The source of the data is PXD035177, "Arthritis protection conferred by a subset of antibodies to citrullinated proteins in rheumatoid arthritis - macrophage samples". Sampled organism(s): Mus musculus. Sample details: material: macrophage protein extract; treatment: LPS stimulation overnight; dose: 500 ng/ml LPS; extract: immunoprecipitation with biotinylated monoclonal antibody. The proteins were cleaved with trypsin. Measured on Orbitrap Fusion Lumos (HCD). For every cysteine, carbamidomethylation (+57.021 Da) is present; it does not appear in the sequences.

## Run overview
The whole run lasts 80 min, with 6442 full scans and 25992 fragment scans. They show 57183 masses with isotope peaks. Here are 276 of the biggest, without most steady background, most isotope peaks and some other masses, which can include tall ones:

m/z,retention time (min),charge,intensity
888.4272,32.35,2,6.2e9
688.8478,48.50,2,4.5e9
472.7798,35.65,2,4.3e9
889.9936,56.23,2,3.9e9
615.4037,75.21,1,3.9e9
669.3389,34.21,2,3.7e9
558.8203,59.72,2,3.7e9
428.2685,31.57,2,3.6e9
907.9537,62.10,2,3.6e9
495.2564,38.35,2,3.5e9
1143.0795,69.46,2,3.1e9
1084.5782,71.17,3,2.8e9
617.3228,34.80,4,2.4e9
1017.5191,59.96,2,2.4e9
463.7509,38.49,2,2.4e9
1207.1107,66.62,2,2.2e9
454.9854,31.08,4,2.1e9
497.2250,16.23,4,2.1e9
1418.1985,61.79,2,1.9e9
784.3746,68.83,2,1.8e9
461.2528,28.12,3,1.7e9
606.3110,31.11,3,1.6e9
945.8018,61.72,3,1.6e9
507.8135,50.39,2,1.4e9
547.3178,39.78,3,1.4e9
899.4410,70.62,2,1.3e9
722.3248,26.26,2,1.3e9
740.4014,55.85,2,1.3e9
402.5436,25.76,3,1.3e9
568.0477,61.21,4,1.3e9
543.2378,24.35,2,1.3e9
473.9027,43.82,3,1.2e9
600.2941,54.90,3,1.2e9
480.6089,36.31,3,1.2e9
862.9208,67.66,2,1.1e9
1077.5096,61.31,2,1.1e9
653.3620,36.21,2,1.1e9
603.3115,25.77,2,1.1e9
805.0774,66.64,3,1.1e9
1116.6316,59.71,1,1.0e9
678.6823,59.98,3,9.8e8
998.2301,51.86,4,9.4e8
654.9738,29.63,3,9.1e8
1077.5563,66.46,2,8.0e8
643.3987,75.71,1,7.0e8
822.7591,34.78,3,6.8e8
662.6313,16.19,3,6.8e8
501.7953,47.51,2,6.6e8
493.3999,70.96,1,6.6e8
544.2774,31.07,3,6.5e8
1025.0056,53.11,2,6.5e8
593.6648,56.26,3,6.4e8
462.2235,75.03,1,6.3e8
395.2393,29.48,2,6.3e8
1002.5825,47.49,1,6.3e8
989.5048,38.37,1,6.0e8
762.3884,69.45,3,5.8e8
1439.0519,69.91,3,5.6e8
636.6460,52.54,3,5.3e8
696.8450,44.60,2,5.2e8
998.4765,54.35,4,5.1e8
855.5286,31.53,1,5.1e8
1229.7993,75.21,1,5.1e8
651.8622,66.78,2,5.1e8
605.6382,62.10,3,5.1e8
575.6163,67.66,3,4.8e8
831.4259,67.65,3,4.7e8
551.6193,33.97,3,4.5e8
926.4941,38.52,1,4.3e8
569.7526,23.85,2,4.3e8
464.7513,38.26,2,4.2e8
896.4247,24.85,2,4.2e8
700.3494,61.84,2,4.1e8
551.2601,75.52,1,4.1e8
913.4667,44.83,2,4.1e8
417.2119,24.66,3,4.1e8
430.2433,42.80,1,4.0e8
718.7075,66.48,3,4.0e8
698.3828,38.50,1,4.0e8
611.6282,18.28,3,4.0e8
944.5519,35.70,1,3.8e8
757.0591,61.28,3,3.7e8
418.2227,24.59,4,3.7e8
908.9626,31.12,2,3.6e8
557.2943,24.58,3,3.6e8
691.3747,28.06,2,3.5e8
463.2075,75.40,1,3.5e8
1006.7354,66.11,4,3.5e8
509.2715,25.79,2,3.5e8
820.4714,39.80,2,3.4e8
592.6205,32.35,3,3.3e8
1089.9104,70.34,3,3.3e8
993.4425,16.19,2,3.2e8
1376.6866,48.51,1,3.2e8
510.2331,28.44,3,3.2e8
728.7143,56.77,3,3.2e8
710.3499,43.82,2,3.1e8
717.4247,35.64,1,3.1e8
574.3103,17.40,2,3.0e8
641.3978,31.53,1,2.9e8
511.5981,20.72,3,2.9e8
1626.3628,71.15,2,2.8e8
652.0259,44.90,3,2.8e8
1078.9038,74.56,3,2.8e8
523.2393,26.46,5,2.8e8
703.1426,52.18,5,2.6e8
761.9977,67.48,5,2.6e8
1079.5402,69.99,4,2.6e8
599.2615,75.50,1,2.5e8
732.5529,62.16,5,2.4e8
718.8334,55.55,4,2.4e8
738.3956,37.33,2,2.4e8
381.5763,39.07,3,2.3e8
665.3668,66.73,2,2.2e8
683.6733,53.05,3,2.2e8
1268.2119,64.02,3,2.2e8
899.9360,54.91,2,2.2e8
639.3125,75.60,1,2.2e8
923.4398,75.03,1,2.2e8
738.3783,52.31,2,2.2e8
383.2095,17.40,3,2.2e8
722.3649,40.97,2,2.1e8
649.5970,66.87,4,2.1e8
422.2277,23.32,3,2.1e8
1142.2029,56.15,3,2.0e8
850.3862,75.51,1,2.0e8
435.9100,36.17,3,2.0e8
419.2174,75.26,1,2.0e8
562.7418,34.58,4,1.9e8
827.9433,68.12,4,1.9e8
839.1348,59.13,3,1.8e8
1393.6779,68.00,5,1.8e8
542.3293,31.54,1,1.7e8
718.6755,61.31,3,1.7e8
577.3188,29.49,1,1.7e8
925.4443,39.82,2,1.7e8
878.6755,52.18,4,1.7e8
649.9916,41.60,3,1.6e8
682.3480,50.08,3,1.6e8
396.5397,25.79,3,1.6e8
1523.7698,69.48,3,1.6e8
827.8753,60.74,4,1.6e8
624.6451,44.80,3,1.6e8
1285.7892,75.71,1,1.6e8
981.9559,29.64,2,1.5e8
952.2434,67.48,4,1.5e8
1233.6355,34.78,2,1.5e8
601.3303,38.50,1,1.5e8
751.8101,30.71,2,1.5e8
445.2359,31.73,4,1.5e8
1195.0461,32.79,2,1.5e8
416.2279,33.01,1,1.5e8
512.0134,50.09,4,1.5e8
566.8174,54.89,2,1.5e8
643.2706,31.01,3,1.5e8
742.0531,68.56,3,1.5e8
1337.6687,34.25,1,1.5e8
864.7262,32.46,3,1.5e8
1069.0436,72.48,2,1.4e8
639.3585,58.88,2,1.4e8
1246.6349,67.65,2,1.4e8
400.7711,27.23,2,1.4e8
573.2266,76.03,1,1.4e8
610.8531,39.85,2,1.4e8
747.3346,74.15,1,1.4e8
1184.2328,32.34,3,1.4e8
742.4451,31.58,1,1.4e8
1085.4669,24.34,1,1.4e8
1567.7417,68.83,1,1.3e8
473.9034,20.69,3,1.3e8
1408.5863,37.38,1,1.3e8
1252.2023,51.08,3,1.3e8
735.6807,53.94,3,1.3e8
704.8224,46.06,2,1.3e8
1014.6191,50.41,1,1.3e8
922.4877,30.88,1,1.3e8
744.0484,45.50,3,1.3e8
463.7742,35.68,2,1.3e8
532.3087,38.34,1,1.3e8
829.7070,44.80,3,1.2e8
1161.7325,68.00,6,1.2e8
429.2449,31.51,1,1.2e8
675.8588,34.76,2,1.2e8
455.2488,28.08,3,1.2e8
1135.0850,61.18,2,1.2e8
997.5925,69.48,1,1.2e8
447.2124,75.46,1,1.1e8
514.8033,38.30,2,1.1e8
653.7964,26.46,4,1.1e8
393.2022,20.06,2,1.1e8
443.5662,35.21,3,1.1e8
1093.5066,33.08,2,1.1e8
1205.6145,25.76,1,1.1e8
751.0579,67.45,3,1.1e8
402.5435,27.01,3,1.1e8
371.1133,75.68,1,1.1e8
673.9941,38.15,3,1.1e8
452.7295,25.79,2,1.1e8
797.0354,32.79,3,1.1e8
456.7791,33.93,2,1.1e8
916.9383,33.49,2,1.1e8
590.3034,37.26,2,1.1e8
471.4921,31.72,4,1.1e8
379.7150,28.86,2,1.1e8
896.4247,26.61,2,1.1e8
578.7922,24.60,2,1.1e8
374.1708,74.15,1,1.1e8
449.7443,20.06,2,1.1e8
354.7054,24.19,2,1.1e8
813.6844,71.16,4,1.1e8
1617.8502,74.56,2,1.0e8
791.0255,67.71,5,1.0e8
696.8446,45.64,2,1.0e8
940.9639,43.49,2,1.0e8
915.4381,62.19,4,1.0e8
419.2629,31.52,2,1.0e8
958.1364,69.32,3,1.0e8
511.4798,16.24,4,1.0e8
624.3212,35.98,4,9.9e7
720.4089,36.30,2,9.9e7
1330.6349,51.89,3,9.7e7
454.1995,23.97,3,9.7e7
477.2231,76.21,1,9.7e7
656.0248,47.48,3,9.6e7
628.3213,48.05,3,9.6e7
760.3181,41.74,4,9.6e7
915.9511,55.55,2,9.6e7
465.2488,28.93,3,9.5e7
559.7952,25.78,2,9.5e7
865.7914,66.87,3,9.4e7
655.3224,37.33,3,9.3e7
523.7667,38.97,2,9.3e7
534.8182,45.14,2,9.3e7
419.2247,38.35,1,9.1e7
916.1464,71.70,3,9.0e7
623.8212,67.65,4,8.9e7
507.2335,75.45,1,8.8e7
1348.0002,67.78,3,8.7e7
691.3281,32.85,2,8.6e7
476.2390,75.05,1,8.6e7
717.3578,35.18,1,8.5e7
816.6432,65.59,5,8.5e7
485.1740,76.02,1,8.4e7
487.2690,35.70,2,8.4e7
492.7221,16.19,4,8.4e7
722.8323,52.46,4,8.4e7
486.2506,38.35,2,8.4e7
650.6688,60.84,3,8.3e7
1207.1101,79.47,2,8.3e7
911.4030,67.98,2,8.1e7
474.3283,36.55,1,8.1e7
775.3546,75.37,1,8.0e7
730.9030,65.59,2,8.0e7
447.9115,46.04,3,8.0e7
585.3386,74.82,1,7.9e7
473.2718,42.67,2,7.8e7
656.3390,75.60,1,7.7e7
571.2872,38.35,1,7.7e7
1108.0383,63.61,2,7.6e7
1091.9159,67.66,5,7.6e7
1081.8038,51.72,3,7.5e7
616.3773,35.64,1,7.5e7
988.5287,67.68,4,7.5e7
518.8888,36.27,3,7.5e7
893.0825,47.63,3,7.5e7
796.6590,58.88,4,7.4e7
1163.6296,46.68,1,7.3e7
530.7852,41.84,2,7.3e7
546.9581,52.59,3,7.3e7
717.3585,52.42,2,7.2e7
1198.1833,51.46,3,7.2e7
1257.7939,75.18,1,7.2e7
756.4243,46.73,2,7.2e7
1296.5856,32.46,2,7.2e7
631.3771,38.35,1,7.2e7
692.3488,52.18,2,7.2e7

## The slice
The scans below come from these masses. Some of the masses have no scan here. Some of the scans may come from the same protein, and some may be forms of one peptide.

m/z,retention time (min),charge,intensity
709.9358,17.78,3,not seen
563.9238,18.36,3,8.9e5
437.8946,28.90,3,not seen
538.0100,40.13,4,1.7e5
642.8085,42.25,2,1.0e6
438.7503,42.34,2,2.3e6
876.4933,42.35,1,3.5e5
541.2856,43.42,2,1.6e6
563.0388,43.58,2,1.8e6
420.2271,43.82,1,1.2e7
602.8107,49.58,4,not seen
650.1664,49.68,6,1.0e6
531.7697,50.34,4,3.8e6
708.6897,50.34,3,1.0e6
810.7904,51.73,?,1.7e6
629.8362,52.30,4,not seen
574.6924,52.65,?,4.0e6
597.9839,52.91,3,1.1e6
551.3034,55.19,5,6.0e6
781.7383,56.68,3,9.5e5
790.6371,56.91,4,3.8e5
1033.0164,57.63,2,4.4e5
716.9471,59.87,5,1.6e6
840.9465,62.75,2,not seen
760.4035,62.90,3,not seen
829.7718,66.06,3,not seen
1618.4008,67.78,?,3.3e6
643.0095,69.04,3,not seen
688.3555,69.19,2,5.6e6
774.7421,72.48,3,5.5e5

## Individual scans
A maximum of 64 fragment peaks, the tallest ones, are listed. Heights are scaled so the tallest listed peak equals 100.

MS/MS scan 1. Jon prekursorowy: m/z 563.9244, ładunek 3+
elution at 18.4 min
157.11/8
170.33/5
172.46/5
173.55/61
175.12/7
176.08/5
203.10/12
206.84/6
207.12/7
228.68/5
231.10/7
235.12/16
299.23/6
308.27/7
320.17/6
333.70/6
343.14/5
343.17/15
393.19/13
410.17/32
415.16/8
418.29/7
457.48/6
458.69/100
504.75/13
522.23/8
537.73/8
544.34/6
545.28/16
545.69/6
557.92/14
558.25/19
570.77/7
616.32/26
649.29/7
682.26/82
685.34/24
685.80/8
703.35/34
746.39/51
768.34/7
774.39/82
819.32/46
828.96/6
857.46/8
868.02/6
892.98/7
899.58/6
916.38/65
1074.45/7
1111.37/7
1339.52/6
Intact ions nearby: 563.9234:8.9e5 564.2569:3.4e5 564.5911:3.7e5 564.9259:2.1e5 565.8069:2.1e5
Identified fragments:
| m/z | ion |
|---|---|
| 157.11 | y1-H2O |
| 175.12 | y1 |
| 207.12 | internal PH-CO |
| 235.12 | internal PH |
| 320.17 | b2 |
| 343.17 | b7-H2O 2+ |
| 393.19 | y3 |
| 410.17 | y6 2+ |
| 458.69 | y7 2+ |
| 504.75 | b10 2+ |
| 522.23 | y4 |
| 537.73 | y9 2+ |
| 545.28 | b5 |
| 557.92 | parent-H2O 3+ |
| 558.25 | parent-NH3 3+ |
| 616.32 | b6 |
| 649.29 | b12 2+ |
| 682.26 | y5 |
| 685.34 | b7-H2O |
| 685.80 | y13 2+ |
| 703.35 | b7 |
| 746.39 | a8 |
| 774.39 | b8 |
| 819.32 | y6 |
| 916.38 | y7 |
| 1074.45 | y9 |
Putative IDs:
  RYPAGASAPHCEMSR - 99%

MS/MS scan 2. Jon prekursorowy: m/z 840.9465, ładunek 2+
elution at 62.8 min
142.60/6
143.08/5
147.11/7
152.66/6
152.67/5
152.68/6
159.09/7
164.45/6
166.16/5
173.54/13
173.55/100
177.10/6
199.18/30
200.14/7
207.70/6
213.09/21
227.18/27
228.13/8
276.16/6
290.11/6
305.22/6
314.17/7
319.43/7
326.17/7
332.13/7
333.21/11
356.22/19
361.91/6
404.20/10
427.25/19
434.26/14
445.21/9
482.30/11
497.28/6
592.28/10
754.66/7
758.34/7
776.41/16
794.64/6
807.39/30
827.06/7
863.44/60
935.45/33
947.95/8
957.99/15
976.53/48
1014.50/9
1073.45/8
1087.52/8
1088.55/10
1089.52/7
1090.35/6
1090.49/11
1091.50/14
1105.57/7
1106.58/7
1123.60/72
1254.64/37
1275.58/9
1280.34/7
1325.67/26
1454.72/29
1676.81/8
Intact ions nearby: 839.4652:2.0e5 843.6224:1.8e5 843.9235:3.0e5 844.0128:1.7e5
Identified fragments:
| m/z | ion |
|---|---|
| 147.11 | y1 |
| 199.18 | a2 |
| 227.18 | b2 |
| 314.17 | internal LEA |
| 332.13 | internal EAM |
| 333.21 | y3 |
| 356.22 | b3 |
| 427.25 | b4 |
| 434.26 | y4 |
| 445.21 | internal LEAM |
| 776.41 | y7 |
| 863.44 | y8 |
| 976.53 | y9 |
| 1106.58 | y10-NH3 |
| 1123.60 | y10 |
| 1254.64 | y11 |
| 1325.67 | y12 |
| 1454.72 | y13 |
Putative IDs:
  LLEAMFLSNEVTSVK - 99%

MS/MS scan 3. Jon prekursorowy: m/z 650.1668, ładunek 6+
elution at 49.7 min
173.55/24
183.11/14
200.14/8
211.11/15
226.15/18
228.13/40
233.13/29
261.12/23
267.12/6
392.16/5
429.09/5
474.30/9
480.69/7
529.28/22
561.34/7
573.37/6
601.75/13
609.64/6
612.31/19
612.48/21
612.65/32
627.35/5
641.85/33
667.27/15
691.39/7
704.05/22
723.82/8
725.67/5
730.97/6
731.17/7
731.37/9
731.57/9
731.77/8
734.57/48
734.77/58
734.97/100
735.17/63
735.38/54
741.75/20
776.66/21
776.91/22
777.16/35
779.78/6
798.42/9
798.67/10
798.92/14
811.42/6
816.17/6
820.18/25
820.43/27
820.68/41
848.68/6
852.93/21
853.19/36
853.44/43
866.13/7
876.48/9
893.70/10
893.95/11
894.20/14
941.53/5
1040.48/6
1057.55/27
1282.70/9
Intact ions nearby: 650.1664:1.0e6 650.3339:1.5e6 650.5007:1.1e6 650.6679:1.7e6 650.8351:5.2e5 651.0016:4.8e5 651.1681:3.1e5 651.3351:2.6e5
Identified fragments:
| m/z | ion |
|---|---|
| 200.14 | a2 |
| 211.11 | b2-NH3 |
| 228.13 | b2 |
| 474.30 | y4 |
| 529.28 | y9 2+ |
| 573.37 | y5 |
| 612.31 | y31 6+ |
| 612.48 | y31 6+ isotope |
| 612.65 | y31 6+ 2nd isotope |
| 627.35 | y16 3+ |
| 641.85 | y11 2+ |
| 691.39 | y12 2+ |
| 704.05 | y18 3+ |
| 741.75 | y19 3+ |
| 866.13 | y22 3+ |
| 876.48 | y15 2+ |
| 1057.55 | y9 |
| 1282.70 | y11 |
Putative IDs:
  INPYMSSPCHIEMILTEKEQIVPKPEEEVAQKK - 90%

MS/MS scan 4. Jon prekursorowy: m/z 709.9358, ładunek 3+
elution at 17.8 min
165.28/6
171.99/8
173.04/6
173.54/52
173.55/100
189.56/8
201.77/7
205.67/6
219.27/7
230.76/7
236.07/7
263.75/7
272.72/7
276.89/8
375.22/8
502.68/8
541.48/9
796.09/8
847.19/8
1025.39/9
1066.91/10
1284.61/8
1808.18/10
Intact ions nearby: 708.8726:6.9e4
Identified fragments: nothing assigned
Putative IDs: no reliable match

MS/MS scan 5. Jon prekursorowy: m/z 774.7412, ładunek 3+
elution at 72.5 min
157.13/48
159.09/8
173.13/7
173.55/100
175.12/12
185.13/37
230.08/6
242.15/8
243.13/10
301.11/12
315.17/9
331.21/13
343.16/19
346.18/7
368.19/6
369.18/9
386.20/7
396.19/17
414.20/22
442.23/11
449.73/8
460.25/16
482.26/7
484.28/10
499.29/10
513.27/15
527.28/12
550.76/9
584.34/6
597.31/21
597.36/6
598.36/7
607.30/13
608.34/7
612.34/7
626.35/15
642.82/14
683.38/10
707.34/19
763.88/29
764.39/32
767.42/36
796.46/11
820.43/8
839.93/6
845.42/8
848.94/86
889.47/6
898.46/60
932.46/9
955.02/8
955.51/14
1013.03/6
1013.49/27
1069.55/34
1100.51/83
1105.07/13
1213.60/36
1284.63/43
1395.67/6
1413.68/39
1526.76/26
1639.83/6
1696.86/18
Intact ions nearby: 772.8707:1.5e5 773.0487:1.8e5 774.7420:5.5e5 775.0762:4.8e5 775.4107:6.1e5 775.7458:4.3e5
Identified fragments:
| m/z | ion |
|---|---|
| 157.13 | a2 |
| 175.12 | y1 |
| 185.13 | b2 |
| 230.08 | internal GGD |
| 242.15 | b3 |
| 243.13 | internal LE |
| 301.11 | internal AGGD |
| 331.21 | y3 |
| 343.16 | internal GGDL |
| 386.20 | a5 |
| 396.19 | b5-H2O |
| 414.20 | b5 |
| 449.73 | y8 2+ |
| 460.25 | y4 |
| 499.29 | a6 |
| 527.28 | b6 |
| 550.76 | y10 2+ |
| 597.31 | y5 |
| 598.36 | a7 |
| 607.30 | y11 2+ |
| 608.34 | b7-H2O |
| 626.35 | b7 |
| 642.82 | y12 2+ |
| 683.38 | b8 |
| 707.34 | y13 2+ |
| 763.88 | y14 2+ |
| 764.39 | y14 2+ isotope |
| 767.42 | y7 |
| 796.46 | b9 |
| 820.43 | y15 2+ |
| 839.93 | y16-H2O 2+ |
| 848.94 | y16 2+ |
| 889.47 | y17-H2O 2+ |
| 955.02 | y18 2+ |
| 1013.49 | y9 |
| 1069.55 | y21 2+ |
| 1100.51 | y10 |
| 1105.07 | y22 2+ |
| 1213.60 | y11 |
| 1284.63 | y12 |
| 1395.67 | y13-H2O |
| 1413.68 | y13 |
| 1526.76 | y14 |
| 1639.83 | y15 |
| 1696.86 | y16 |
Putative IDs:
  LAGGDLVGLLEALSDMGLHEGVR - 99%

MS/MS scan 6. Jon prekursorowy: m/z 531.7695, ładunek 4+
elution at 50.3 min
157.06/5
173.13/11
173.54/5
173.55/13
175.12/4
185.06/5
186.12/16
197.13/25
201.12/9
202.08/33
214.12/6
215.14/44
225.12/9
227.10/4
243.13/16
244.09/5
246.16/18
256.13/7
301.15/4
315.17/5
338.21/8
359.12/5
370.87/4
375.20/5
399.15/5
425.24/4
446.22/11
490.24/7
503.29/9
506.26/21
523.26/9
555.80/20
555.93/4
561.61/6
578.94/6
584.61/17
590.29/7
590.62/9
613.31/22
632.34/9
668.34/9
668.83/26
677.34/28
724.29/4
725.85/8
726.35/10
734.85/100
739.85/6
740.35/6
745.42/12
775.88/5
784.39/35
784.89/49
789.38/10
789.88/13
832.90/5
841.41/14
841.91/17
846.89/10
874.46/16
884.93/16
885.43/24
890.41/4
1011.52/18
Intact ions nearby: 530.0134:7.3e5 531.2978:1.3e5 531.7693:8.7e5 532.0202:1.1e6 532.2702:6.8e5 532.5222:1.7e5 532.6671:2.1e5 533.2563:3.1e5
Identified fragments:
| m/z | ion |
|---|---|
| 173.13 | internal LS-CO |
| 175.12 | y1 |
| 186.12 | internal NV-CO |
| 201.12 | internal LS |
| 202.08 | internal SN |
| 214.12 | internal NV |
| 215.14 | a2 |
| 225.12 | b2-H2O |
| 243.13 | b2 |
| 244.09 | internal DQ |
| 246.16 | y2 |
| 301.15 | internal SNV |
| 315.17 | internal LSN |
| 338.21 | b3-H2O |
| 359.12 | internal DQD |
| 370.87 | y9 3+ |
| 375.20 | y3 |
| 425.24 | b4-H2O |
| 490.24 | y12 3+ |
| 503.29 | y4 |
| 506.26 | y8 2+ |
| 523.26 | y13 3+ |
| 555.80 | y9 2+ |
| 590.29 | y15 3+ |
| 590.62 | y15 3+ isotope |
| 613.31 | y10 2+ |
| 632.34 | y5 |
| 668.34 | y11-H2O 2+ |
| 668.83 | y11-NH3 2+ |
| 677.34 | y11 2+ |
| 725.85 | y12-H2O 2+ |
| 726.35 | y12-NH3 2+ |
| 734.85 | y12 2+ |
| 745.42 | y6 |
| 775.88 | y13-NH3 2+ |
| 784.39 | y13 2+ |
| 784.89 | y13 2+ isotope |
| 832.90 | y14-NH3 2+ |
| 841.41 | y14 2+ |
| 841.91 | y14 2+ isotope |
| 874.46 | y7 |
| 884.93 | y15 2+ |
| 885.43 | y15 2+ isotope |
| 1011.52 | y8 |
Putative IDs:
  ELLSNVDQDVHELEKEAR - 99%

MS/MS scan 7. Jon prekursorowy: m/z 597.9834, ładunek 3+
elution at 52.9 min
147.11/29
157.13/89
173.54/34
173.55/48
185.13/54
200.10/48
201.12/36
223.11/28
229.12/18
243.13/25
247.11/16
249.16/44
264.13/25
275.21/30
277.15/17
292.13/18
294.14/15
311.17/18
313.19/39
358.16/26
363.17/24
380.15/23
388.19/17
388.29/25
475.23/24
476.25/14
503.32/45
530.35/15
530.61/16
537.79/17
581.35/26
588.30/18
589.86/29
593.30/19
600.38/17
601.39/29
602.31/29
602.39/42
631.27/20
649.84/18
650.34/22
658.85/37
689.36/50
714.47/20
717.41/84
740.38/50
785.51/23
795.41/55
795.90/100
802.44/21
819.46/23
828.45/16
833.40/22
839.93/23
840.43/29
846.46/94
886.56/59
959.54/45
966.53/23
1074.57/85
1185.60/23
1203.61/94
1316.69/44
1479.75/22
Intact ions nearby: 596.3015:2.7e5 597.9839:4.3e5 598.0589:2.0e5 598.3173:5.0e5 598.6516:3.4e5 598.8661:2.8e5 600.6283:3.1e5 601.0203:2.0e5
Identified fragments:
| m/z | ion |
|---|---|
| 147.11 | y1 |
| 157.13 | a2 |
| 185.13 | b2 |
| 200.10 | internal AQ |
| 201.12 | internal DL-CO |
| 229.12 | internal DL |
| 243.13 | internal LE |
| 249.16 | internal YL-CO |
| 264.13 | internal QY-CO |
| 275.21 | y2 |
| 277.15 | internal YL |
| 292.13 | internal QY |
| 313.19 | b3 |
| 358.16 | internal LED |
| 363.17 | internal AQY |
| 388.29 | y3 |
| 476.25 | b4 |
| 503.32 | y4 |
| 537.79 | y9 2+ |
| 593.30 | y10-H2O 2+ |
| 602.31 | y10 2+ |
| 602.39 | y5 |
| 649.84 | y11-H2O 2+ |
| 650.34 | y11-NH3 2+ |
| 658.85 | y11 2+ |
| 717.41 | y6 |
| 740.38 | y12 2+ |
| 795.41 | y13-H2O 2+ |
| 795.90 | y13-NH3 2+ |
| 828.45 | y7-H2O |
| 833.40 | b7 |
| 839.93 | y14 2+ |
| 840.43 | y14 2+ isotope |
| 846.46 | y7 |
| 959.54 | y8 |
| 1074.57 | y9 |
| 1185.60 | y10-H2O |
| 1203.61 | y10 |
| 1316.69 | y11 |
| 1479.75 | y12 |
Putative IDs:
  LAQYLEDLEDVDLKK - 99%

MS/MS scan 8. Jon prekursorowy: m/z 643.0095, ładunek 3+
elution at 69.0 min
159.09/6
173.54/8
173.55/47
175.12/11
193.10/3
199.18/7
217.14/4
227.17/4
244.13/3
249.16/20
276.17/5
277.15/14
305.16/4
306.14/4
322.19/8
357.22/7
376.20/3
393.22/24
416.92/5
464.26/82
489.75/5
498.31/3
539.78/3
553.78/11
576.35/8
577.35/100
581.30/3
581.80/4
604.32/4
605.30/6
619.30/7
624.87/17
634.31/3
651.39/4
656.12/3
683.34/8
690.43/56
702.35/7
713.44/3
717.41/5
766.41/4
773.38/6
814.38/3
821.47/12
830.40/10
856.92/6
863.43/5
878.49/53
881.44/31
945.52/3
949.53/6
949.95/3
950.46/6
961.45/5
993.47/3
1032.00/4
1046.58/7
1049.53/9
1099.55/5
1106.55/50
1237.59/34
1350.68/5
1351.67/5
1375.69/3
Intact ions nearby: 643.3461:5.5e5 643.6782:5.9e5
Identified fragments:
| m/z | ion |
|---|---|
| 175.12 | y1 |
| 199.18 | internal LL-CO |
| 227.17 | internal LL |
| 249.16 | a2 |
| 276.17 | internal FK |
| 277.15 | b2 |
| 305.16 | y2-NH3 |
| 322.19 | y2 |
| 376.20 | y3-NH3 |
| 393.22 | y3 |
| 464.26 | y4 |
| 489.75 | b8 2+ |
| 553.78 | b10 2+ |
| 577.35 | y5 |
| 619.30 | b11 2+ |
| 651.39 | b5 |
| 690.43 | y6 |
| 766.41 | b6 |
| 821.47 | y7 |
| 863.43 | b7-H2O |
| 878.49 | y8 |
| 881.44 | b7 |
| 949.53 | y9 |
| 1046.58 | y10 |
| 1049.53 | b9 |
| 1106.55 | b10 |
| 1237.59 | b11 |
| 1350.68 | b12 |
| 1351.67 | b12 isotope |
| 1375.69 | y13 |
Putative IDs:
  LYFKVDDPAGMLLAAFR - 99%

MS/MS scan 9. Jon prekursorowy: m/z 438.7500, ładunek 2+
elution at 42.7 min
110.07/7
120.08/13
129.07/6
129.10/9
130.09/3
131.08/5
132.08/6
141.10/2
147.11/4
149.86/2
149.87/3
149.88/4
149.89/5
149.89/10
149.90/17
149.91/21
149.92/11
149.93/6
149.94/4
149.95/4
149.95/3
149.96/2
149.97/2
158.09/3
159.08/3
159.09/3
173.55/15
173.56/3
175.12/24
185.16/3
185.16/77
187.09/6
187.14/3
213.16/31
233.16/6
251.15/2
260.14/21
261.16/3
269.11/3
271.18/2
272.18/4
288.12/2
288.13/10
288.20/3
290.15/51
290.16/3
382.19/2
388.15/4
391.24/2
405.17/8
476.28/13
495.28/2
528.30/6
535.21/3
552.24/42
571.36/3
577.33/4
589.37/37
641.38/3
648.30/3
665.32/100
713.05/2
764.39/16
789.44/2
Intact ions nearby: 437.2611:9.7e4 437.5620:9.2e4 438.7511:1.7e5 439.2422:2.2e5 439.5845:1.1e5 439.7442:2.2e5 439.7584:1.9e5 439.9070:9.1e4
Identified fragments:
| m/z | ion |
|---|---|
| 158.09 | y1-NH3 |
| 159.09 | immonium W |
| 175.12 | y1 |
| 260.14 | a2 |
| 271.18 | y2-NH3 |
| 288.13 | b2 |
| 288.20 | y2 |
| 476.28 | y4 |
| 571.36 | y5-H2O |
| 589.37 | y5 |
Putative IDs:
  TWLSTIR - 98%

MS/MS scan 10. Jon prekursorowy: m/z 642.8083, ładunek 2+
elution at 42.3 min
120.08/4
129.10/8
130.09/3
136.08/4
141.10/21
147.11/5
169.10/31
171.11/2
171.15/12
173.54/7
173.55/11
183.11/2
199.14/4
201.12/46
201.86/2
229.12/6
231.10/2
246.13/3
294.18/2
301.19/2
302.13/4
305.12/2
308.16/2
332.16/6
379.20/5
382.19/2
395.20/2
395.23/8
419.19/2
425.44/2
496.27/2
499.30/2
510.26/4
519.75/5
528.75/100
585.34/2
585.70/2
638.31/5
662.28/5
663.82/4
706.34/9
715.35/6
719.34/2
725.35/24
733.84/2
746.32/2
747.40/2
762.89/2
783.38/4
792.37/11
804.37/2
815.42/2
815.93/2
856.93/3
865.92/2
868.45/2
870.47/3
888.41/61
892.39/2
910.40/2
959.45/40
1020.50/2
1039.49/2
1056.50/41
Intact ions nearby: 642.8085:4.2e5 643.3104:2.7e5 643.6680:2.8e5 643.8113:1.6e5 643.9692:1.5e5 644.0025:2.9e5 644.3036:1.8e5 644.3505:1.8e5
Identified fragments:
| m/z | ion |
|---|---|
| 120.08 | immonium F |
| 129.10 | y1-H2O |
| 130.09 | y1-NH3 |
| 136.08 | immonium Y |
| 141.10 | internal PA-CO |
| 147.11 | y1 |
| 169.10 | internal PA |
| 201.12 | a2 |
| 229.12 | b2 |
| 294.18 | y2 |
| 308.16 | b3-H2O |
| 332.16 | internal PAY |
| 379.20 | b4-H2O |
| 395.23 | y3 |
| 419.19 | internal PAYS |
| 510.26 | y4 |
| 519.75 | y9-H2O 2+ |
| 528.75 | y9 2+ |
| 638.31 | y5 |
| 662.28 | internal PAYSQD |
| 725.35 | y6 |
| 888.41 | y7 |
| 959.45 | y8 |
| 1056.50 | y9 |
Putative IDs:
  DIPAYSQDTFK - 99%

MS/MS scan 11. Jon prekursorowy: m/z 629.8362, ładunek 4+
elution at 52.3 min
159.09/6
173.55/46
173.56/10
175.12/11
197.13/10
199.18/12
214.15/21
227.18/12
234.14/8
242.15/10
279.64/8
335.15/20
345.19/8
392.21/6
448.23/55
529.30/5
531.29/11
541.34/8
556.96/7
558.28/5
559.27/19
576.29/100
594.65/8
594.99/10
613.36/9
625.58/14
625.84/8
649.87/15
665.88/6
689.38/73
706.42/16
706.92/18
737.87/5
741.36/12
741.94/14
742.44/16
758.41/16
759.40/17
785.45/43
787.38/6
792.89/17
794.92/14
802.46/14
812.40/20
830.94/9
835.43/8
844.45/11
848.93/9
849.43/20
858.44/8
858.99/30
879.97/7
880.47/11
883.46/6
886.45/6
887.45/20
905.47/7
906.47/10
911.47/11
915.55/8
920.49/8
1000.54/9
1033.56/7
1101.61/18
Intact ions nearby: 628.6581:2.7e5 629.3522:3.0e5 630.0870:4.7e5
Identified fragments:
| m/z | ion |
|---|---|
| 175.12 | y1 |
| 199.18 | internal LL-CO |
| 214.15 | a2 |
| 227.18 | internal LL |
| 242.15 | b2 |
| 335.15 | y2 |
| 345.19 | y5 2+ |
| 448.23 | y3 |
| 558.28 | y4-H2O |
| 559.27 | y4-NH3 |
| 576.29 | y4 |
| 625.58 | parent-NH3 4+ |
| 625.84 | parent-NH3 4+ isotope |
| 665.88 | y11 2+ |
| 689.38 | y5 |
| 741.36 | b6-NH3 |
| 792.89 | b14-NH3 2+ |
| 794.92 | y13 2+ |
| 802.46 | y6 |
| 812.40 | b7-NH3 |
| 844.45 | y14 2+ |
| 848.93 | b15-H2O 2+ |
| 849.43 | b15-NH3 2+ |
| 879.97 | y15 2+ |
| 880.47 | y15 2+ isotope |
| 905.47 | b16-H2O 2+ |
| 911.47 | b8-NH3 |
| 915.55 | y7 |
| 1101.61 | y9 |
Putative IDs:
  QICDKLAVEETKGELLLQLCR - 99%

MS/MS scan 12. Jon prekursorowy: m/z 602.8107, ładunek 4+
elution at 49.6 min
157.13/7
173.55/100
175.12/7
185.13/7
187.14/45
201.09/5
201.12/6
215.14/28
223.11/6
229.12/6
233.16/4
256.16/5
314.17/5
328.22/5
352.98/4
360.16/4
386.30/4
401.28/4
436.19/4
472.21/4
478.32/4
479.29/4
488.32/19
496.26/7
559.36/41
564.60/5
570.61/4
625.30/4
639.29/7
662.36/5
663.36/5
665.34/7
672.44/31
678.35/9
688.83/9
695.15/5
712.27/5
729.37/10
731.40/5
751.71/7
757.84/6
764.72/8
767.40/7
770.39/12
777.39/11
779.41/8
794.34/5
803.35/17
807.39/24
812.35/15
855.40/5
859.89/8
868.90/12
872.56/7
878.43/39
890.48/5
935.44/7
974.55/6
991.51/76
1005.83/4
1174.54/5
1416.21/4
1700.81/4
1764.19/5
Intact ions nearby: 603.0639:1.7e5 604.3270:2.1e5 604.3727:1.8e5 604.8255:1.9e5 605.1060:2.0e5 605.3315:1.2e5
Identified fragments:
| m/z | ion |
|---|---|
| 175.12 | y1 |
| 401.28 | y3 |
| 488.32 | y4 |
| 559.36 | y5 |
| 639.29 | b11 2+ |
| 672.44 | y6 |
| 688.83 | b12 2+ |
| 770.39 | y20 3+ |
| 803.35 | b14-H2O 2+ |
| 812.35 | b14 2+ |
| 859.89 | b15-H2O 2+ |
| 868.90 | b15 2+ |
| 872.56 | y8 |
Putative IDs:
  VGTTEKEHEEHVCSILASLLR - 99%
Probably mixed in: TILAETEGMLK (2+), giving b2 215.14, b3 328.22, y6 678.35, y7 807.39, y8 878.43, y9 991.51

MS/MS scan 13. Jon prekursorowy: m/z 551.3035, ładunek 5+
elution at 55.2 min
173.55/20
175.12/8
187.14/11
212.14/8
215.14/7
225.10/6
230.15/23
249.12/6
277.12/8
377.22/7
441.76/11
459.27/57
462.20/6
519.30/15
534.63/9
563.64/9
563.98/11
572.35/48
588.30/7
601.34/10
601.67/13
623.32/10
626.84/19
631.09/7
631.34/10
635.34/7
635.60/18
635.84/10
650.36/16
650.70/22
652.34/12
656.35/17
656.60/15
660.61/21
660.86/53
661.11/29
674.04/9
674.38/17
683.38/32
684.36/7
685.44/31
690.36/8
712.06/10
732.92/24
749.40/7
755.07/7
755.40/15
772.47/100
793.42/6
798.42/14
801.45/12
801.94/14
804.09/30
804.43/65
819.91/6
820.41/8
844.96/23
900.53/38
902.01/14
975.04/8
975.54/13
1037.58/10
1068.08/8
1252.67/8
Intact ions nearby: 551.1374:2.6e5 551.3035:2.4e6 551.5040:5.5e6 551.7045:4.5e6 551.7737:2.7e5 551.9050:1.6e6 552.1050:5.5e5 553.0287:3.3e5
Identified fragments:
| m/z | ion |
|---|---|
| 175.12 | y1 |
| 187.14 | a2 |
| 212.14 | internal TK-H2O |
| 215.14 | b2 |
| 225.10 | internal SH |
| 230.15 | internal TK |
| 249.12 | internal FE-CO |
| 277.12 | internal FE |
| 377.22 | internal TKF |
| 441.76 | y8-H2O 2+ |
| 459.27 | y4 |
| 462.20 | internal FENA |
| 519.30 | y9 2+ |
| 534.63 | y14 3+ |
| 563.64 | y15 3+ |
| 563.98 | y15 3+ isotope |
| 572.35 | y5 |
| 601.34 | y16 3+ |
| 601.67 | y16 3+ isotope |
| 626.84 | y11 2+ |
| 650.36 | y17 3+ |
| 650.70 | y17 3+ isotope |
| 674.04 | y18 3+ |
| 674.38 | y12-H2O 2+ |
| 683.38 | y12 2+ |
| 685.44 | y6 |
| 712.06 | y19 3+ |
| 732.92 | y13 2+ |
| 755.07 | y20 3+ |
| 755.40 | y20 3+ isotope |
| 772.47 | y7 |
| 801.45 | y14 2+ |
| 801.94 | y14 2+ isotope |
| 804.09 | y21 3+ |
| 804.43 | b7 |
| 844.96 | y15 2+ |
| 900.53 | y8 |
| 975.04 | y17 2+ |
| 975.54 | y17 2+ isotope |
| 1037.58 | y9 |
| 1252.67 | y11 |
Putative IDs:
  ITKFENAFLSHVISQHQSLLGNIR - 99%

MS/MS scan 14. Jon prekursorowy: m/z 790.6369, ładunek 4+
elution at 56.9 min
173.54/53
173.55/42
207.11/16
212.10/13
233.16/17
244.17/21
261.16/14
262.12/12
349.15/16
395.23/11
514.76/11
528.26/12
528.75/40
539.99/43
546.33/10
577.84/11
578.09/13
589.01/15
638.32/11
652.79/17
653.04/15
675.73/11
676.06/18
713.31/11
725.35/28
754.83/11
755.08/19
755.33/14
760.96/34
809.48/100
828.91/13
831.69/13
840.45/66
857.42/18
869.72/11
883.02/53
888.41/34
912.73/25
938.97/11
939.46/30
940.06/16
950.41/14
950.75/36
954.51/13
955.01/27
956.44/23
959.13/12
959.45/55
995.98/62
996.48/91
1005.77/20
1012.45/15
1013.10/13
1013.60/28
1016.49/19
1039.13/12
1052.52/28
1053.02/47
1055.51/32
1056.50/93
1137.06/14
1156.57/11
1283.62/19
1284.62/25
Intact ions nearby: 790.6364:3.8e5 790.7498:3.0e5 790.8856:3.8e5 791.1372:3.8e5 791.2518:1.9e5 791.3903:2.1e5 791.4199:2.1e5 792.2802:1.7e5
Compared with scan 10, the neutral mass is about 1874.92 Da heavier. The peaks in common include that scan's y3, y5, y6, y7, y8, y9 and y9 2+.
Identified fragments:
| m/z | ion |
|---|---|
| 212.10 | internal NP |
| 395.23 | y3 |
| 528.26 | b10 2+ |
| 528.75 | y9 2+ |
| 638.32 | y5 |
| 725.35 | y6 |
| 828.91 | y14 2+ |
| 857.42 | y15 2+ |
| 888.41 | y7 |
| 938.97 | y16 2+ |
| 956.44 | b9 |
| 959.13 | y25 3+ |
| 959.45 | y8 |
| 995.98 | b18 2+ |
| 996.48 | y17 2+ |
| 1052.52 | b19 2+ |
| 1053.02 | y18 2+ |
| 1055.51 | b10 |
| 1056.50 | y9 |
| 1283.62 | b12 |
| 1284.62 | y11 |
Putative IDs:
  LGNPSRSEDVLDYGPFKDIPAYSQDTFK - 99%

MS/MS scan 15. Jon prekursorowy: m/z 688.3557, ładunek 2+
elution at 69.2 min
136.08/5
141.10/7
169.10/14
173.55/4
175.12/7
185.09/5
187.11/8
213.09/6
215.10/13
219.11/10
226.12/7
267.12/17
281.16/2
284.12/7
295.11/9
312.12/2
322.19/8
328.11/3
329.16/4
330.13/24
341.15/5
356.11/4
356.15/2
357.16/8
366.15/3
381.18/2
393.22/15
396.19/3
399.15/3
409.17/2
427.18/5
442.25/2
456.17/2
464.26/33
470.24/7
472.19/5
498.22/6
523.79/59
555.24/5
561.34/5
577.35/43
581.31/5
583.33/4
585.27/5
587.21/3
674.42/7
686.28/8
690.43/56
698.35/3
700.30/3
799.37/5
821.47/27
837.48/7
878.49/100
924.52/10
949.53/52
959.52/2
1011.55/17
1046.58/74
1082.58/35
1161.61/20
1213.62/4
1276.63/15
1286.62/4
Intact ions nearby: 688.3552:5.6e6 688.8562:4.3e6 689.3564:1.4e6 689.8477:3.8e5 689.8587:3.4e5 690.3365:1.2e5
Relative to scan 8, the neutral mass is about 551.31 Da lighter. The peaks in common include scan 8's y3, y4, y5, y6, y7, y8, y9 and y10. Moved by the same mass: scan 8's b6 to 215.10 (b2 here), b7 to 330.13 (b3 here), b9 to 498.22 (b5 here), b10 to 555.24 (b6 here), b11 to 686.28 (b7 here).
Identified fragments:
| m/z | ion |
|---|---|
| 141.10 | internal PA-CO |
| 169.10 | internal PA |
| 175.12 | y1 |
| 185.09 | internal DP-CO |
| 187.11 | a2 |
| 213.09 | internal DP |
| 215.10 | b2 |
| 219.11 | internal AF |
| 226.12 | internal PAG |
| 284.12 | internal DPA |
| 312.12 | b3-H2O |
| 322.19 | y2 |
| 328.11 | internal DDP |
| 330.13 | b3 |
| 341.15 | internal DPAG |
| 357.16 | internal PAGM |
| 393.22 | y3 |
| 399.15 | internal DDPA |
| 409.17 | b4-H2O |
| 427.18 | b4 |
| 464.26 | y4 |
| 470.24 | internal PAGML |
| 498.22 | b5 |
| 523.79 | y10 2+ |
| 555.24 | b6 |
| 577.35 | y5 |
| 581.31 | y11 2+ |
| 583.33 | internal PAGMLL |
| 686.28 | b7 |
| 690.43 | y6 |
| 799.37 | b8 |
| 821.47 | y7 |
| 878.49 | y8 |
| 949.53 | y9 |
| 1046.58 | y10 |
| 1161.61 | y11 |
| 1276.63 | y12 |
Putative IDs:
  VDDPAGMLLAAFR - 99%
Probably mixed in: YMASSYLTLTAR (2+), giving b2 295.11, b3 366.15, y5 561.34, y6 674.42, y7 837.48, y8 924.52, y9 1011.55, y10 1082.58, y11 1213.62

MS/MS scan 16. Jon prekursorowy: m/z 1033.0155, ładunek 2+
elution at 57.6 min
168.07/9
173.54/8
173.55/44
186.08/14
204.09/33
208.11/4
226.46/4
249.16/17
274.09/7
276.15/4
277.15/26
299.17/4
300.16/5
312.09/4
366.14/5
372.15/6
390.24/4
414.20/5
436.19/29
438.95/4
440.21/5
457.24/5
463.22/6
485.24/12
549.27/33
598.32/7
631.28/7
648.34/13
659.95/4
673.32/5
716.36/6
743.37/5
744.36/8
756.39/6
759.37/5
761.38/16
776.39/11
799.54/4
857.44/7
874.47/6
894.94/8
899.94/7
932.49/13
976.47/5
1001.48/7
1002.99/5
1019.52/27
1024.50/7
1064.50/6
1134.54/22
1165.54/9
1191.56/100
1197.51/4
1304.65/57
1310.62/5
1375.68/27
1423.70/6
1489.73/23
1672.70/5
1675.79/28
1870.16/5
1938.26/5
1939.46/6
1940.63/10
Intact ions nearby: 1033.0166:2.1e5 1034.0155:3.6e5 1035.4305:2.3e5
Identified fragments:
| m/z | ion |
|---|---|
| 249.16 | a2 |
| 276.15 | y2 |
| 277.15 | b2 |
| 299.17 | internal NAL |
| 300.16 | internal IGE |
| 372.15 | internal GENA |
| 390.24 | b3 |
| 414.20 | internal IGEN |
| 436.19 | y3 |
| 463.22 | internal YIGE |
| 549.27 | y4 |
| 648.34 | y5 |
| 673.32 | b6-NH3 |
| 743.37 | b7-H2O |
| 744.36 | b7-NH3 |
| 759.37 | y6-NH3 |
| 761.38 | b7 |
| 776.39 | y6 |
| 857.44 | b8-NH3 |
| 874.47 | b8 |
| 894.94 | y17 2+ |
| 932.49 | y8 |
| 976.47 | y18 2+ |
| 1019.52 | y9 |
| 1024.50 | parent-NH3 2+ |
| 1134.54 | y10 |
| 1191.56 | y11 |
| 1304.65 | y12 |
| 1375.68 | y13 |
| 1489.73 | y14 |
| 1675.79 | y16 |
Putative IDs:
  LYIGENALGDSGVQVLCEK - 99%

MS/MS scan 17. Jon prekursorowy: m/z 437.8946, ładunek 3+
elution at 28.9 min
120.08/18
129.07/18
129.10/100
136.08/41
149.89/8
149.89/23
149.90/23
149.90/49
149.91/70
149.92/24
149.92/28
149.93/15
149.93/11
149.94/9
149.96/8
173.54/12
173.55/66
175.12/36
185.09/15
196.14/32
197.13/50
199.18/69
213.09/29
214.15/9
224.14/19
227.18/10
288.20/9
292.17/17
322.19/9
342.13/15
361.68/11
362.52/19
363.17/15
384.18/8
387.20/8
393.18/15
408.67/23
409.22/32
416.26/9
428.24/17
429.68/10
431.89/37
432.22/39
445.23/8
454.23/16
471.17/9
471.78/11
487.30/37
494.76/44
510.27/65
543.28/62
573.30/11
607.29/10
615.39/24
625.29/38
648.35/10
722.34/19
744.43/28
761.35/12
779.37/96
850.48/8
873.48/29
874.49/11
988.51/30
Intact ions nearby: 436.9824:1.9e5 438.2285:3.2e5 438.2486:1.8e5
Identified fragments:
| m/z | ion |
|---|---|
| 120.08 | immonium F |
| 136.08 | immonium Y |
| 175.12 | y1 |
| 214.15 | a2 |
| 224.14 | b2-H2O |
| 322.19 | y2 |
| 361.68 | y6 2+ |
| 387.20 | b3-H2O |
| 409.22 | y3 |
| 431.89 | parent-H2O 3+ |
| 432.22 | parent-H2O 3+ isotope |
| 445.23 | y8-H2O 2+ |
| 454.23 | y8 2+ |
| 510.27 | y4 |
| 573.30 | b5-NH3 |
| 607.29 | y5-H2O |
| 625.29 | y5 |
| 722.34 | y6 |
| 761.35 | y7-H2O |
| 779.37 | y7 |
Putative IDs:
  QIYKGPDTSFR - 99%

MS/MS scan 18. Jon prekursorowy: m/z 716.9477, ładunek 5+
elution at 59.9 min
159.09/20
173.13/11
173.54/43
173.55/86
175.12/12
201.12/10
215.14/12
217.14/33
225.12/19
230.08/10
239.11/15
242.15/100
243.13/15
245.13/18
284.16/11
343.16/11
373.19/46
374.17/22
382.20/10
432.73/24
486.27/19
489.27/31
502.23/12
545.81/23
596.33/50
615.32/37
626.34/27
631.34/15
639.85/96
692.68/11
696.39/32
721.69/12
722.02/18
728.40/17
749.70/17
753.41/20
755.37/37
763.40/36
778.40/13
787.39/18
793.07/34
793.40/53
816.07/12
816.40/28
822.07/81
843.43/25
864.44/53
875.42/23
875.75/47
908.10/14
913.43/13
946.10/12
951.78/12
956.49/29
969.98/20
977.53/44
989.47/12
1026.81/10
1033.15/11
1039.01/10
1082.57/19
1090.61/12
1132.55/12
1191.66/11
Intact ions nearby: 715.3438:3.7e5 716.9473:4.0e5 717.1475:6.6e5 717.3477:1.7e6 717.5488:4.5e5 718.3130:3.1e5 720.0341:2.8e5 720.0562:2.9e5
Identified fragments:
| m/z | ion |
|---|---|
| 159.09 | immonium W |
| 173.13 | internal SL-CO |
| 175.12 | y1 |
| 201.12 | internal SL |
| 215.14 | internal LT |
| 217.14 | internal ML-CO |
| 225.12 | b2-NH3 |
| 230.08 | internal DN |
| 239.11 | internal TH |
| 242.15 | b2 |
| 243.13 | internal LE |
| 245.13 | internal ML |
| 343.16 | internal LDN |
| 373.19 | b3 |
| 374.17 | internal MLE |
| 382.20 | y6 2+ |
| 432.73 | y7 2+ |
| 486.27 | b4 |
| 489.27 | y8 2+ |
| 502.23 | internal QMLE |
| 545.81 | y9 2+ |
| 596.33 | y10 2+ |
| 615.32 | b5 |
| 626.34 | y5 |
| 631.34 | y11-NH3 2+ |
| 639.85 | y11 2+ |
| 692.68 | y17 3+ |
| 696.39 | y12 2+ |
| 721.69 | y18 3+ |
| 722.02 | y18 3+ isotope |
| 728.40 | b6 |
| 753.41 | y13 2+ |
| 755.37 | y19 3+ |
| 763.40 | y6 |
| 793.07 | y20 3+ |
| 793.40 | y20 3+ isotope |
| 822.07 | y21 3+ |
| 843.43 | b7 |
| 864.44 | y7 |
| 875.42 | y22 3+ |
| 875.75 | y22 3+ isotope |
| 913.43 | y23 3+ |
| 951.78 | y24 3+ |
| 969.98 | y16 2+ |
| 977.53 | y8 |
| 989.47 | y25 3+ |
| 1090.61 | y9 |
| 1132.55 | y19 2+ |
| 1191.66 | y10 |
Putative IDs:
  LQMLELDNCSLTSHSCWNLSTILTHNHSLR - 99%

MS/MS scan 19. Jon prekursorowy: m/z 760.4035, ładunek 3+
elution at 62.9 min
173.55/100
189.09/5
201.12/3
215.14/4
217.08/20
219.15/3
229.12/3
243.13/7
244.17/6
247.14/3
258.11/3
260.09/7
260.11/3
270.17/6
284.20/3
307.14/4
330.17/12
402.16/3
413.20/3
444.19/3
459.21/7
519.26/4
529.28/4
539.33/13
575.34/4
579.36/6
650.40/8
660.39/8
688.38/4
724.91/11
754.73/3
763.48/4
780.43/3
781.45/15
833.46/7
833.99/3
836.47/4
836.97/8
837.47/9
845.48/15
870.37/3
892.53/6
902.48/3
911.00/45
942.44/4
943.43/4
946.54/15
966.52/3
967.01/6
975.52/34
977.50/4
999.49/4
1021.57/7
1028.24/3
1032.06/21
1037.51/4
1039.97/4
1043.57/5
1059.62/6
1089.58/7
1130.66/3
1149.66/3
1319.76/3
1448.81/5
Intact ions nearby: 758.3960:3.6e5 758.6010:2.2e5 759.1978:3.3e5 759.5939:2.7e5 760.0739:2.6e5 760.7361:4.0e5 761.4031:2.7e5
Identified fragments:
| m/z | ion |
|---|---|
| 189.09 | a2 |
| 201.12 | internal DL-CO |
| 215.14 | internal LE-CO |
| 217.08 | b2 |
| 229.12 | internal DL |
| 243.13 | internal LE |
| 260.11 | internal MQ |
| 330.17 | b3 |
| 459.21 | b4 |
| 575.34 | y9 2+ |
| 579.36 | y4 |
| 650.40 | y5 |
| 660.39 | y11 2+ |
| 688.38 | y17 3+ |
| 724.91 | y12 2+ |
| 754.73 | parent-NH3 3+ |
| 763.48 | y6 |
| 781.45 | y13 2+ |
| 836.47 | y14-H2O 2+ |
| 836.97 | y14-NH3 2+ |
| 837.47 | y14-NH3 2+ isotope |
| 845.48 | y14 2+ |
| 892.53 | y7 |
| 902.48 | y15-NH3 2+ |
| 911.00 | y15 2+ |
| 966.52 | y16-H2O 2+ |
| 967.01 | y16-NH3 2+ |
| 975.52 | y16 2+ |
| 1021.57 | y8 |
| 1032.06 | y17 2+ |
| 1089.58 | y18 2+ |
| 1149.66 | y9 |
| 1319.76 | y11 |
| 1448.81 | y12 |
Putative IDs:
  TDLEMQIEGLKEELAYLRK - 99%

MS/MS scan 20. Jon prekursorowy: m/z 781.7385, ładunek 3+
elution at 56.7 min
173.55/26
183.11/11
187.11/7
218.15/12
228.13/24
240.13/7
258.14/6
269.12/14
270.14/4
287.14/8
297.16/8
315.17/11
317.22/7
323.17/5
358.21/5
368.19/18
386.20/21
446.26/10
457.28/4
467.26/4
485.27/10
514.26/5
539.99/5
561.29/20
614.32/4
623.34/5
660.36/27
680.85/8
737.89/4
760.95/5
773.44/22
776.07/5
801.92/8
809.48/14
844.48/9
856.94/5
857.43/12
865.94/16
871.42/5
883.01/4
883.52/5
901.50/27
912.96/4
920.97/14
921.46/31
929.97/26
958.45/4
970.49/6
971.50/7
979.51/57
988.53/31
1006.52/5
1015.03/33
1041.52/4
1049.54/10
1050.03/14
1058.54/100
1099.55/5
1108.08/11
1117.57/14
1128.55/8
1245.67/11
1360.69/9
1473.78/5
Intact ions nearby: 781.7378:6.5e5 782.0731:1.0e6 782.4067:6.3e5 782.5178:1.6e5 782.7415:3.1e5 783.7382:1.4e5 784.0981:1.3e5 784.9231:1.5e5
Identified fragments:
| m/z | ion |
|---|---|
| 187.11 | internal VS |
| 218.15 | y2 |
| 228.13 | b3 |
| 240.13 | internal KE-H2O |
| 258.14 | internal KE |
| 297.16 | b4-H2O |
| 315.17 | b4 |
| 317.22 | y3 |
| 358.21 | a5 |
| 368.19 | b5-H2O |
| 386.20 | b5 |
| 446.26 | y4 |
| 457.28 | a6 |
| 467.26 | b6-H2O |
| 485.27 | b6 |
| 561.29 | y5 |
| 623.34 | y12 2+ |
| 660.36 | y6 |
| 680.85 | y13 2+ |
| 773.44 | y7 |
| 776.07 | parent-NH3 3+ |
| 801.92 | y15 2+ |
| 844.48 | y8 |
| 856.94 | y16-H2O 2+ |
| 857.43 | y16-NH3 2+ |
| 865.94 | y16 2+ |
| 901.50 | y9 |
| 920.97 | y17-H2O 2+ |
| 921.46 | y17-NH3 2+ |
| 929.97 | y17 2+ |
| 970.49 | y18-H2O 2+ |
| 971.50 | y10-NH3 |
| 979.51 | y18 2+ |
| 988.53 | y10 |
| 1006.52 | y19-NH3 2+ |
| 1015.03 | y19 2+ |
| 1049.54 | y20-H2O 2+ |
| 1050.03 | y20-NH3 2+ |
| 1058.54 | y20 2+ |
| 1099.55 | y11-H2O |
| 1108.08 | y21 2+ |
| 1117.57 | y11 |
| 1245.67 | y12 |
| 1360.69 | y13 |
| 1473.78 | y14 |
Putative IDs:
  GAVSAVQQELDKESGALVDEVAK - 99%

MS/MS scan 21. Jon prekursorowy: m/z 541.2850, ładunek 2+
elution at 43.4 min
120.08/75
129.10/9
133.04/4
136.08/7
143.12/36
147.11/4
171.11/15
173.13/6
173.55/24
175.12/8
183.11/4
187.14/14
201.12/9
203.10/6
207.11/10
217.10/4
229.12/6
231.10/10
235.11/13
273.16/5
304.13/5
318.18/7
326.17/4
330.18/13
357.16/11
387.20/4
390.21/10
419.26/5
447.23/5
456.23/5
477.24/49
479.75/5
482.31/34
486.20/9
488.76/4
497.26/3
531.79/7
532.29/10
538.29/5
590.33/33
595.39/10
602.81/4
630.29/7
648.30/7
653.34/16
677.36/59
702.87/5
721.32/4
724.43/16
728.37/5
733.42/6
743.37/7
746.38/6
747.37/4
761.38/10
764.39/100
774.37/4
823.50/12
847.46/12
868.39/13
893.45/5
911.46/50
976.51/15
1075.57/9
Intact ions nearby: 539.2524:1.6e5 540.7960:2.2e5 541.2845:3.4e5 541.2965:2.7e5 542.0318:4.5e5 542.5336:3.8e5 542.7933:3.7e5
Identified fragments:
| m/z | ion |
|---|---|
| 120.08 | immonium F |
| 143.12 | a2 |
| 171.11 | b2 |
| 173.13 | internal SL-CO |
| 175.12 | y1 |
| 183.11 | internal SL-H2O |
| 201.12 | internal SL |
| 207.11 | internal FS-CO |
| 217.10 | internal FS-H2O |
| 235.11 | internal FS |
| 318.18 | b3 |
| 330.18 | y6-H2O 2+ |
| 387.20 | b4-H2O |
| 390.21 | y3 |
| 447.23 | y8-H2O 2+ |
| 456.23 | y8 2+ |
| 477.24 | y4 |
| 590.33 | y5 |
| 677.36 | y6 |
| 746.38 | y7-H2O |
| 764.39 | y7 |
| 893.45 | y8-H2O |
| 911.46 | y8 |
Putative IDs:
  GLFSSLSTNR - 99%

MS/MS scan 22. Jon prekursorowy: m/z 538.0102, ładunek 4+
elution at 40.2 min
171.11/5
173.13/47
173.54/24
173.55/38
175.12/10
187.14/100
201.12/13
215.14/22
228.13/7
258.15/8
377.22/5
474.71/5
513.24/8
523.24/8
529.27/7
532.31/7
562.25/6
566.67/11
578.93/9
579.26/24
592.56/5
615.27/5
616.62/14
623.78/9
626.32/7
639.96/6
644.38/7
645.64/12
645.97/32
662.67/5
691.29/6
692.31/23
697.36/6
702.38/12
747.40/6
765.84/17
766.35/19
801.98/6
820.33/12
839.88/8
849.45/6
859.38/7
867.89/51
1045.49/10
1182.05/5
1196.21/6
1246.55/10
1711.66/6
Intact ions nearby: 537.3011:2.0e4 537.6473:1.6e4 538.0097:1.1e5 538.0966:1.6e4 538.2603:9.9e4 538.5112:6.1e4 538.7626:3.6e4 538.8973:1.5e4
Identified fragments:
| m/z | ion |
|---|---|
| 171.11 | internal LG |
| 173.13 | internal LS-CO |
| 175.12 | y1 |
| 187.14 | a2 |
| 201.12 | internal LS |
| 215.14 | b2 |
| 258.15 | internal KE |
| 474.71 | y7 2+ |
| 523.24 | y8 2+ |
| 562.25 | y4 |
| 578.93 | y14 3+ |
| 615.27 | y10-NH3 2+ |
| 616.62 | y15 3+ |
| 623.78 | y10 2+ |
| 645.64 | y16 3+ |
| 691.29 | y5 |
| 692.31 | y11 2+ |
| 765.84 | y12 2+ |
| 766.35 | y12 2+ isotope |
| 820.33 | y6 |
| 859.38 | y14-NH3 2+ |
| 867.89 | y14 2+ |
| 1045.49 | y8 |
| 1246.55 | y10 |
Putative IDs:
  TLSLGFFHNSPKEEEEER - 99%

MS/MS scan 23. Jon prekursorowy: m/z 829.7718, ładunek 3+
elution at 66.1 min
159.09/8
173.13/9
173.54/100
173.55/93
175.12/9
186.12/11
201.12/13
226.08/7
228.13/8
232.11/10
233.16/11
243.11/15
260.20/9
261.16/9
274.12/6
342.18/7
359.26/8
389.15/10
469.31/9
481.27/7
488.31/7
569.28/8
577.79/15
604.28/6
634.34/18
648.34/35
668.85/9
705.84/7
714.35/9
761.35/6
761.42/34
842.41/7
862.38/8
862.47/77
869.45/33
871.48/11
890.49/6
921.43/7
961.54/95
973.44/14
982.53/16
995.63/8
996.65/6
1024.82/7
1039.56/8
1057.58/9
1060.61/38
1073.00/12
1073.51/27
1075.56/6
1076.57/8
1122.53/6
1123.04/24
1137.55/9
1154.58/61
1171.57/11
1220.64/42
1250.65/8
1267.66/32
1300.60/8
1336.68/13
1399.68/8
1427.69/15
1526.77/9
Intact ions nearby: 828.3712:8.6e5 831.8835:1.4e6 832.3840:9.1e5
Identified fragments:
| m/z | ion |
|---|---|
| 173.13 | internal VT-CO |
| 201.12 | internal VT |
| 228.13 | internal LN |
| 260.20 | y2 |
| 274.12 | internal LC |
| 359.26 | y3 |
| 389.15 | internal DLC |
| 469.31 | b4 |
| 481.27 | y8 2+ |
| 488.31 | y4 |
| 569.28 | b11-NH3 2+ |
| 577.79 | b11 2+ |
| 634.34 | b12 2+ |
| 648.34 | y5 |
| 705.84 | b13-NH3 2+ |
| 714.35 | b13 2+ |
| 761.42 | y6 |
| 862.47 | y7 |
| 869.45 | b8 |
| 961.54 | y8 |
| 982.53 | b9 |
| 1039.56 | b10 |
| 1060.61 | y9 |
| 1137.55 | b11-NH3 |
| 1154.58 | b11 |
| 1220.64 | y10 |
| 1250.65 | b12-NH3 |
| 1267.66 | b12 |
| 1427.69 | b13 |
| 1526.77 | b14 |
Putative IDs:
  KLNLGNNDLGDLCVVTLCEVLK - 99%

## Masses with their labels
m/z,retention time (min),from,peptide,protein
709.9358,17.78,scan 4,unassigned,-
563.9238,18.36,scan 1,RYPAGASAPHCEMSR,Tapbp
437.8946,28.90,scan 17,QIYKGPDTSFR,Fndc3a
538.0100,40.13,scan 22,TLSLGFFHNSPKEEEEER,Nlrp3
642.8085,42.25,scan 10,DIPAYSQDTFK,Rpn1
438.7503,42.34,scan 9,TWLSTIR,Tapbp
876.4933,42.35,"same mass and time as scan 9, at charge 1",TWLSTIR,Tapbp
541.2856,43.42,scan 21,GLFSSLSTNR,Nlrp3
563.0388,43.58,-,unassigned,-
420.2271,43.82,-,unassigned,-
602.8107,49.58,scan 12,VGTTEKEHEEHVCSILASLLR,Ctnnbl1
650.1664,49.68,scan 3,INPYMSSPCHIEMILTEKEQIVPKPEEEVAQKK,Rpl17
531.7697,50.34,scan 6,ELLSNVDQDVHELEKEAR,Arhgef2
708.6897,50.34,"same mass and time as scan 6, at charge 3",ELLSNVDQDVHELEKEAR,Arhgef2
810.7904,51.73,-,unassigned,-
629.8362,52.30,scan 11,QICDKLAVEETKGELLLQLCR,Naa15
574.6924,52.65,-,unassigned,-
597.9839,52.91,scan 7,LAQYLEDLEDVDLKK,Nlrp3
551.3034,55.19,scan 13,ITKFENAFLSHVISQHQSLLGNIR,Atp5f1a
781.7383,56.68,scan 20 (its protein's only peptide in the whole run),GAVSAVQQELDKESGALVDEVAK,Metap2 (rests on one peptide)
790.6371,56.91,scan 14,LGNPSRSEDVLDYGPFKDIPAYSQDTFK,Rpn1
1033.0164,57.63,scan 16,LYIGENALGDSGVQVLCEK,Nlrp3
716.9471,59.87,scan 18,LQMLELDNCSLTSHSCWNLSTILTHNHSLR,Nlrp3
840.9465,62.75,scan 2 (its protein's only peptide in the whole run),LLEAMFLSNEVTSVK,Tnfaip2 (rests on one peptide)
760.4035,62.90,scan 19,TDLEMQIEGLKEELAYLRK,"KRT16 of Homo sapiens (or a close relative), a contaminant"
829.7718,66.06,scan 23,KLNLGNNDLGDLCVVTLCEVLK,Nlrp3
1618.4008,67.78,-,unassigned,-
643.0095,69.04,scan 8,LYFKVDDPAGMLLAAFR,Tapbp
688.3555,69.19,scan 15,VDDPAGMLLAAFR,Tapbp
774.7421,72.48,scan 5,LAGGDLVGLLEALSDMGLHEGVR,Nfkb2

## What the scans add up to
- Scans 1, 8, 9 and 15: 4 peptides of Tapasin (Tapbp, Q9R233). These scans cover residues 67-98 and 350-356 of its 465 residues.
- Scans 7, 16, 18, 21, 22 and 23: 6 peptides of NACHT, LRR and PYD domains-containing protein 3 (Nlrp3, Q8R4B8). These scans cover residues 8-22, 676-693, 729-738, 857-875 and 940-991 of its 1033 residues.
- Scans 10 and 14: 2 peptides of Dolichyl-diphosphooligosaccharide--protein glycosyltransferase subunit 1 (Rpn1, Q91YQ5). These scans cover residues 189-216 of its 608 residues.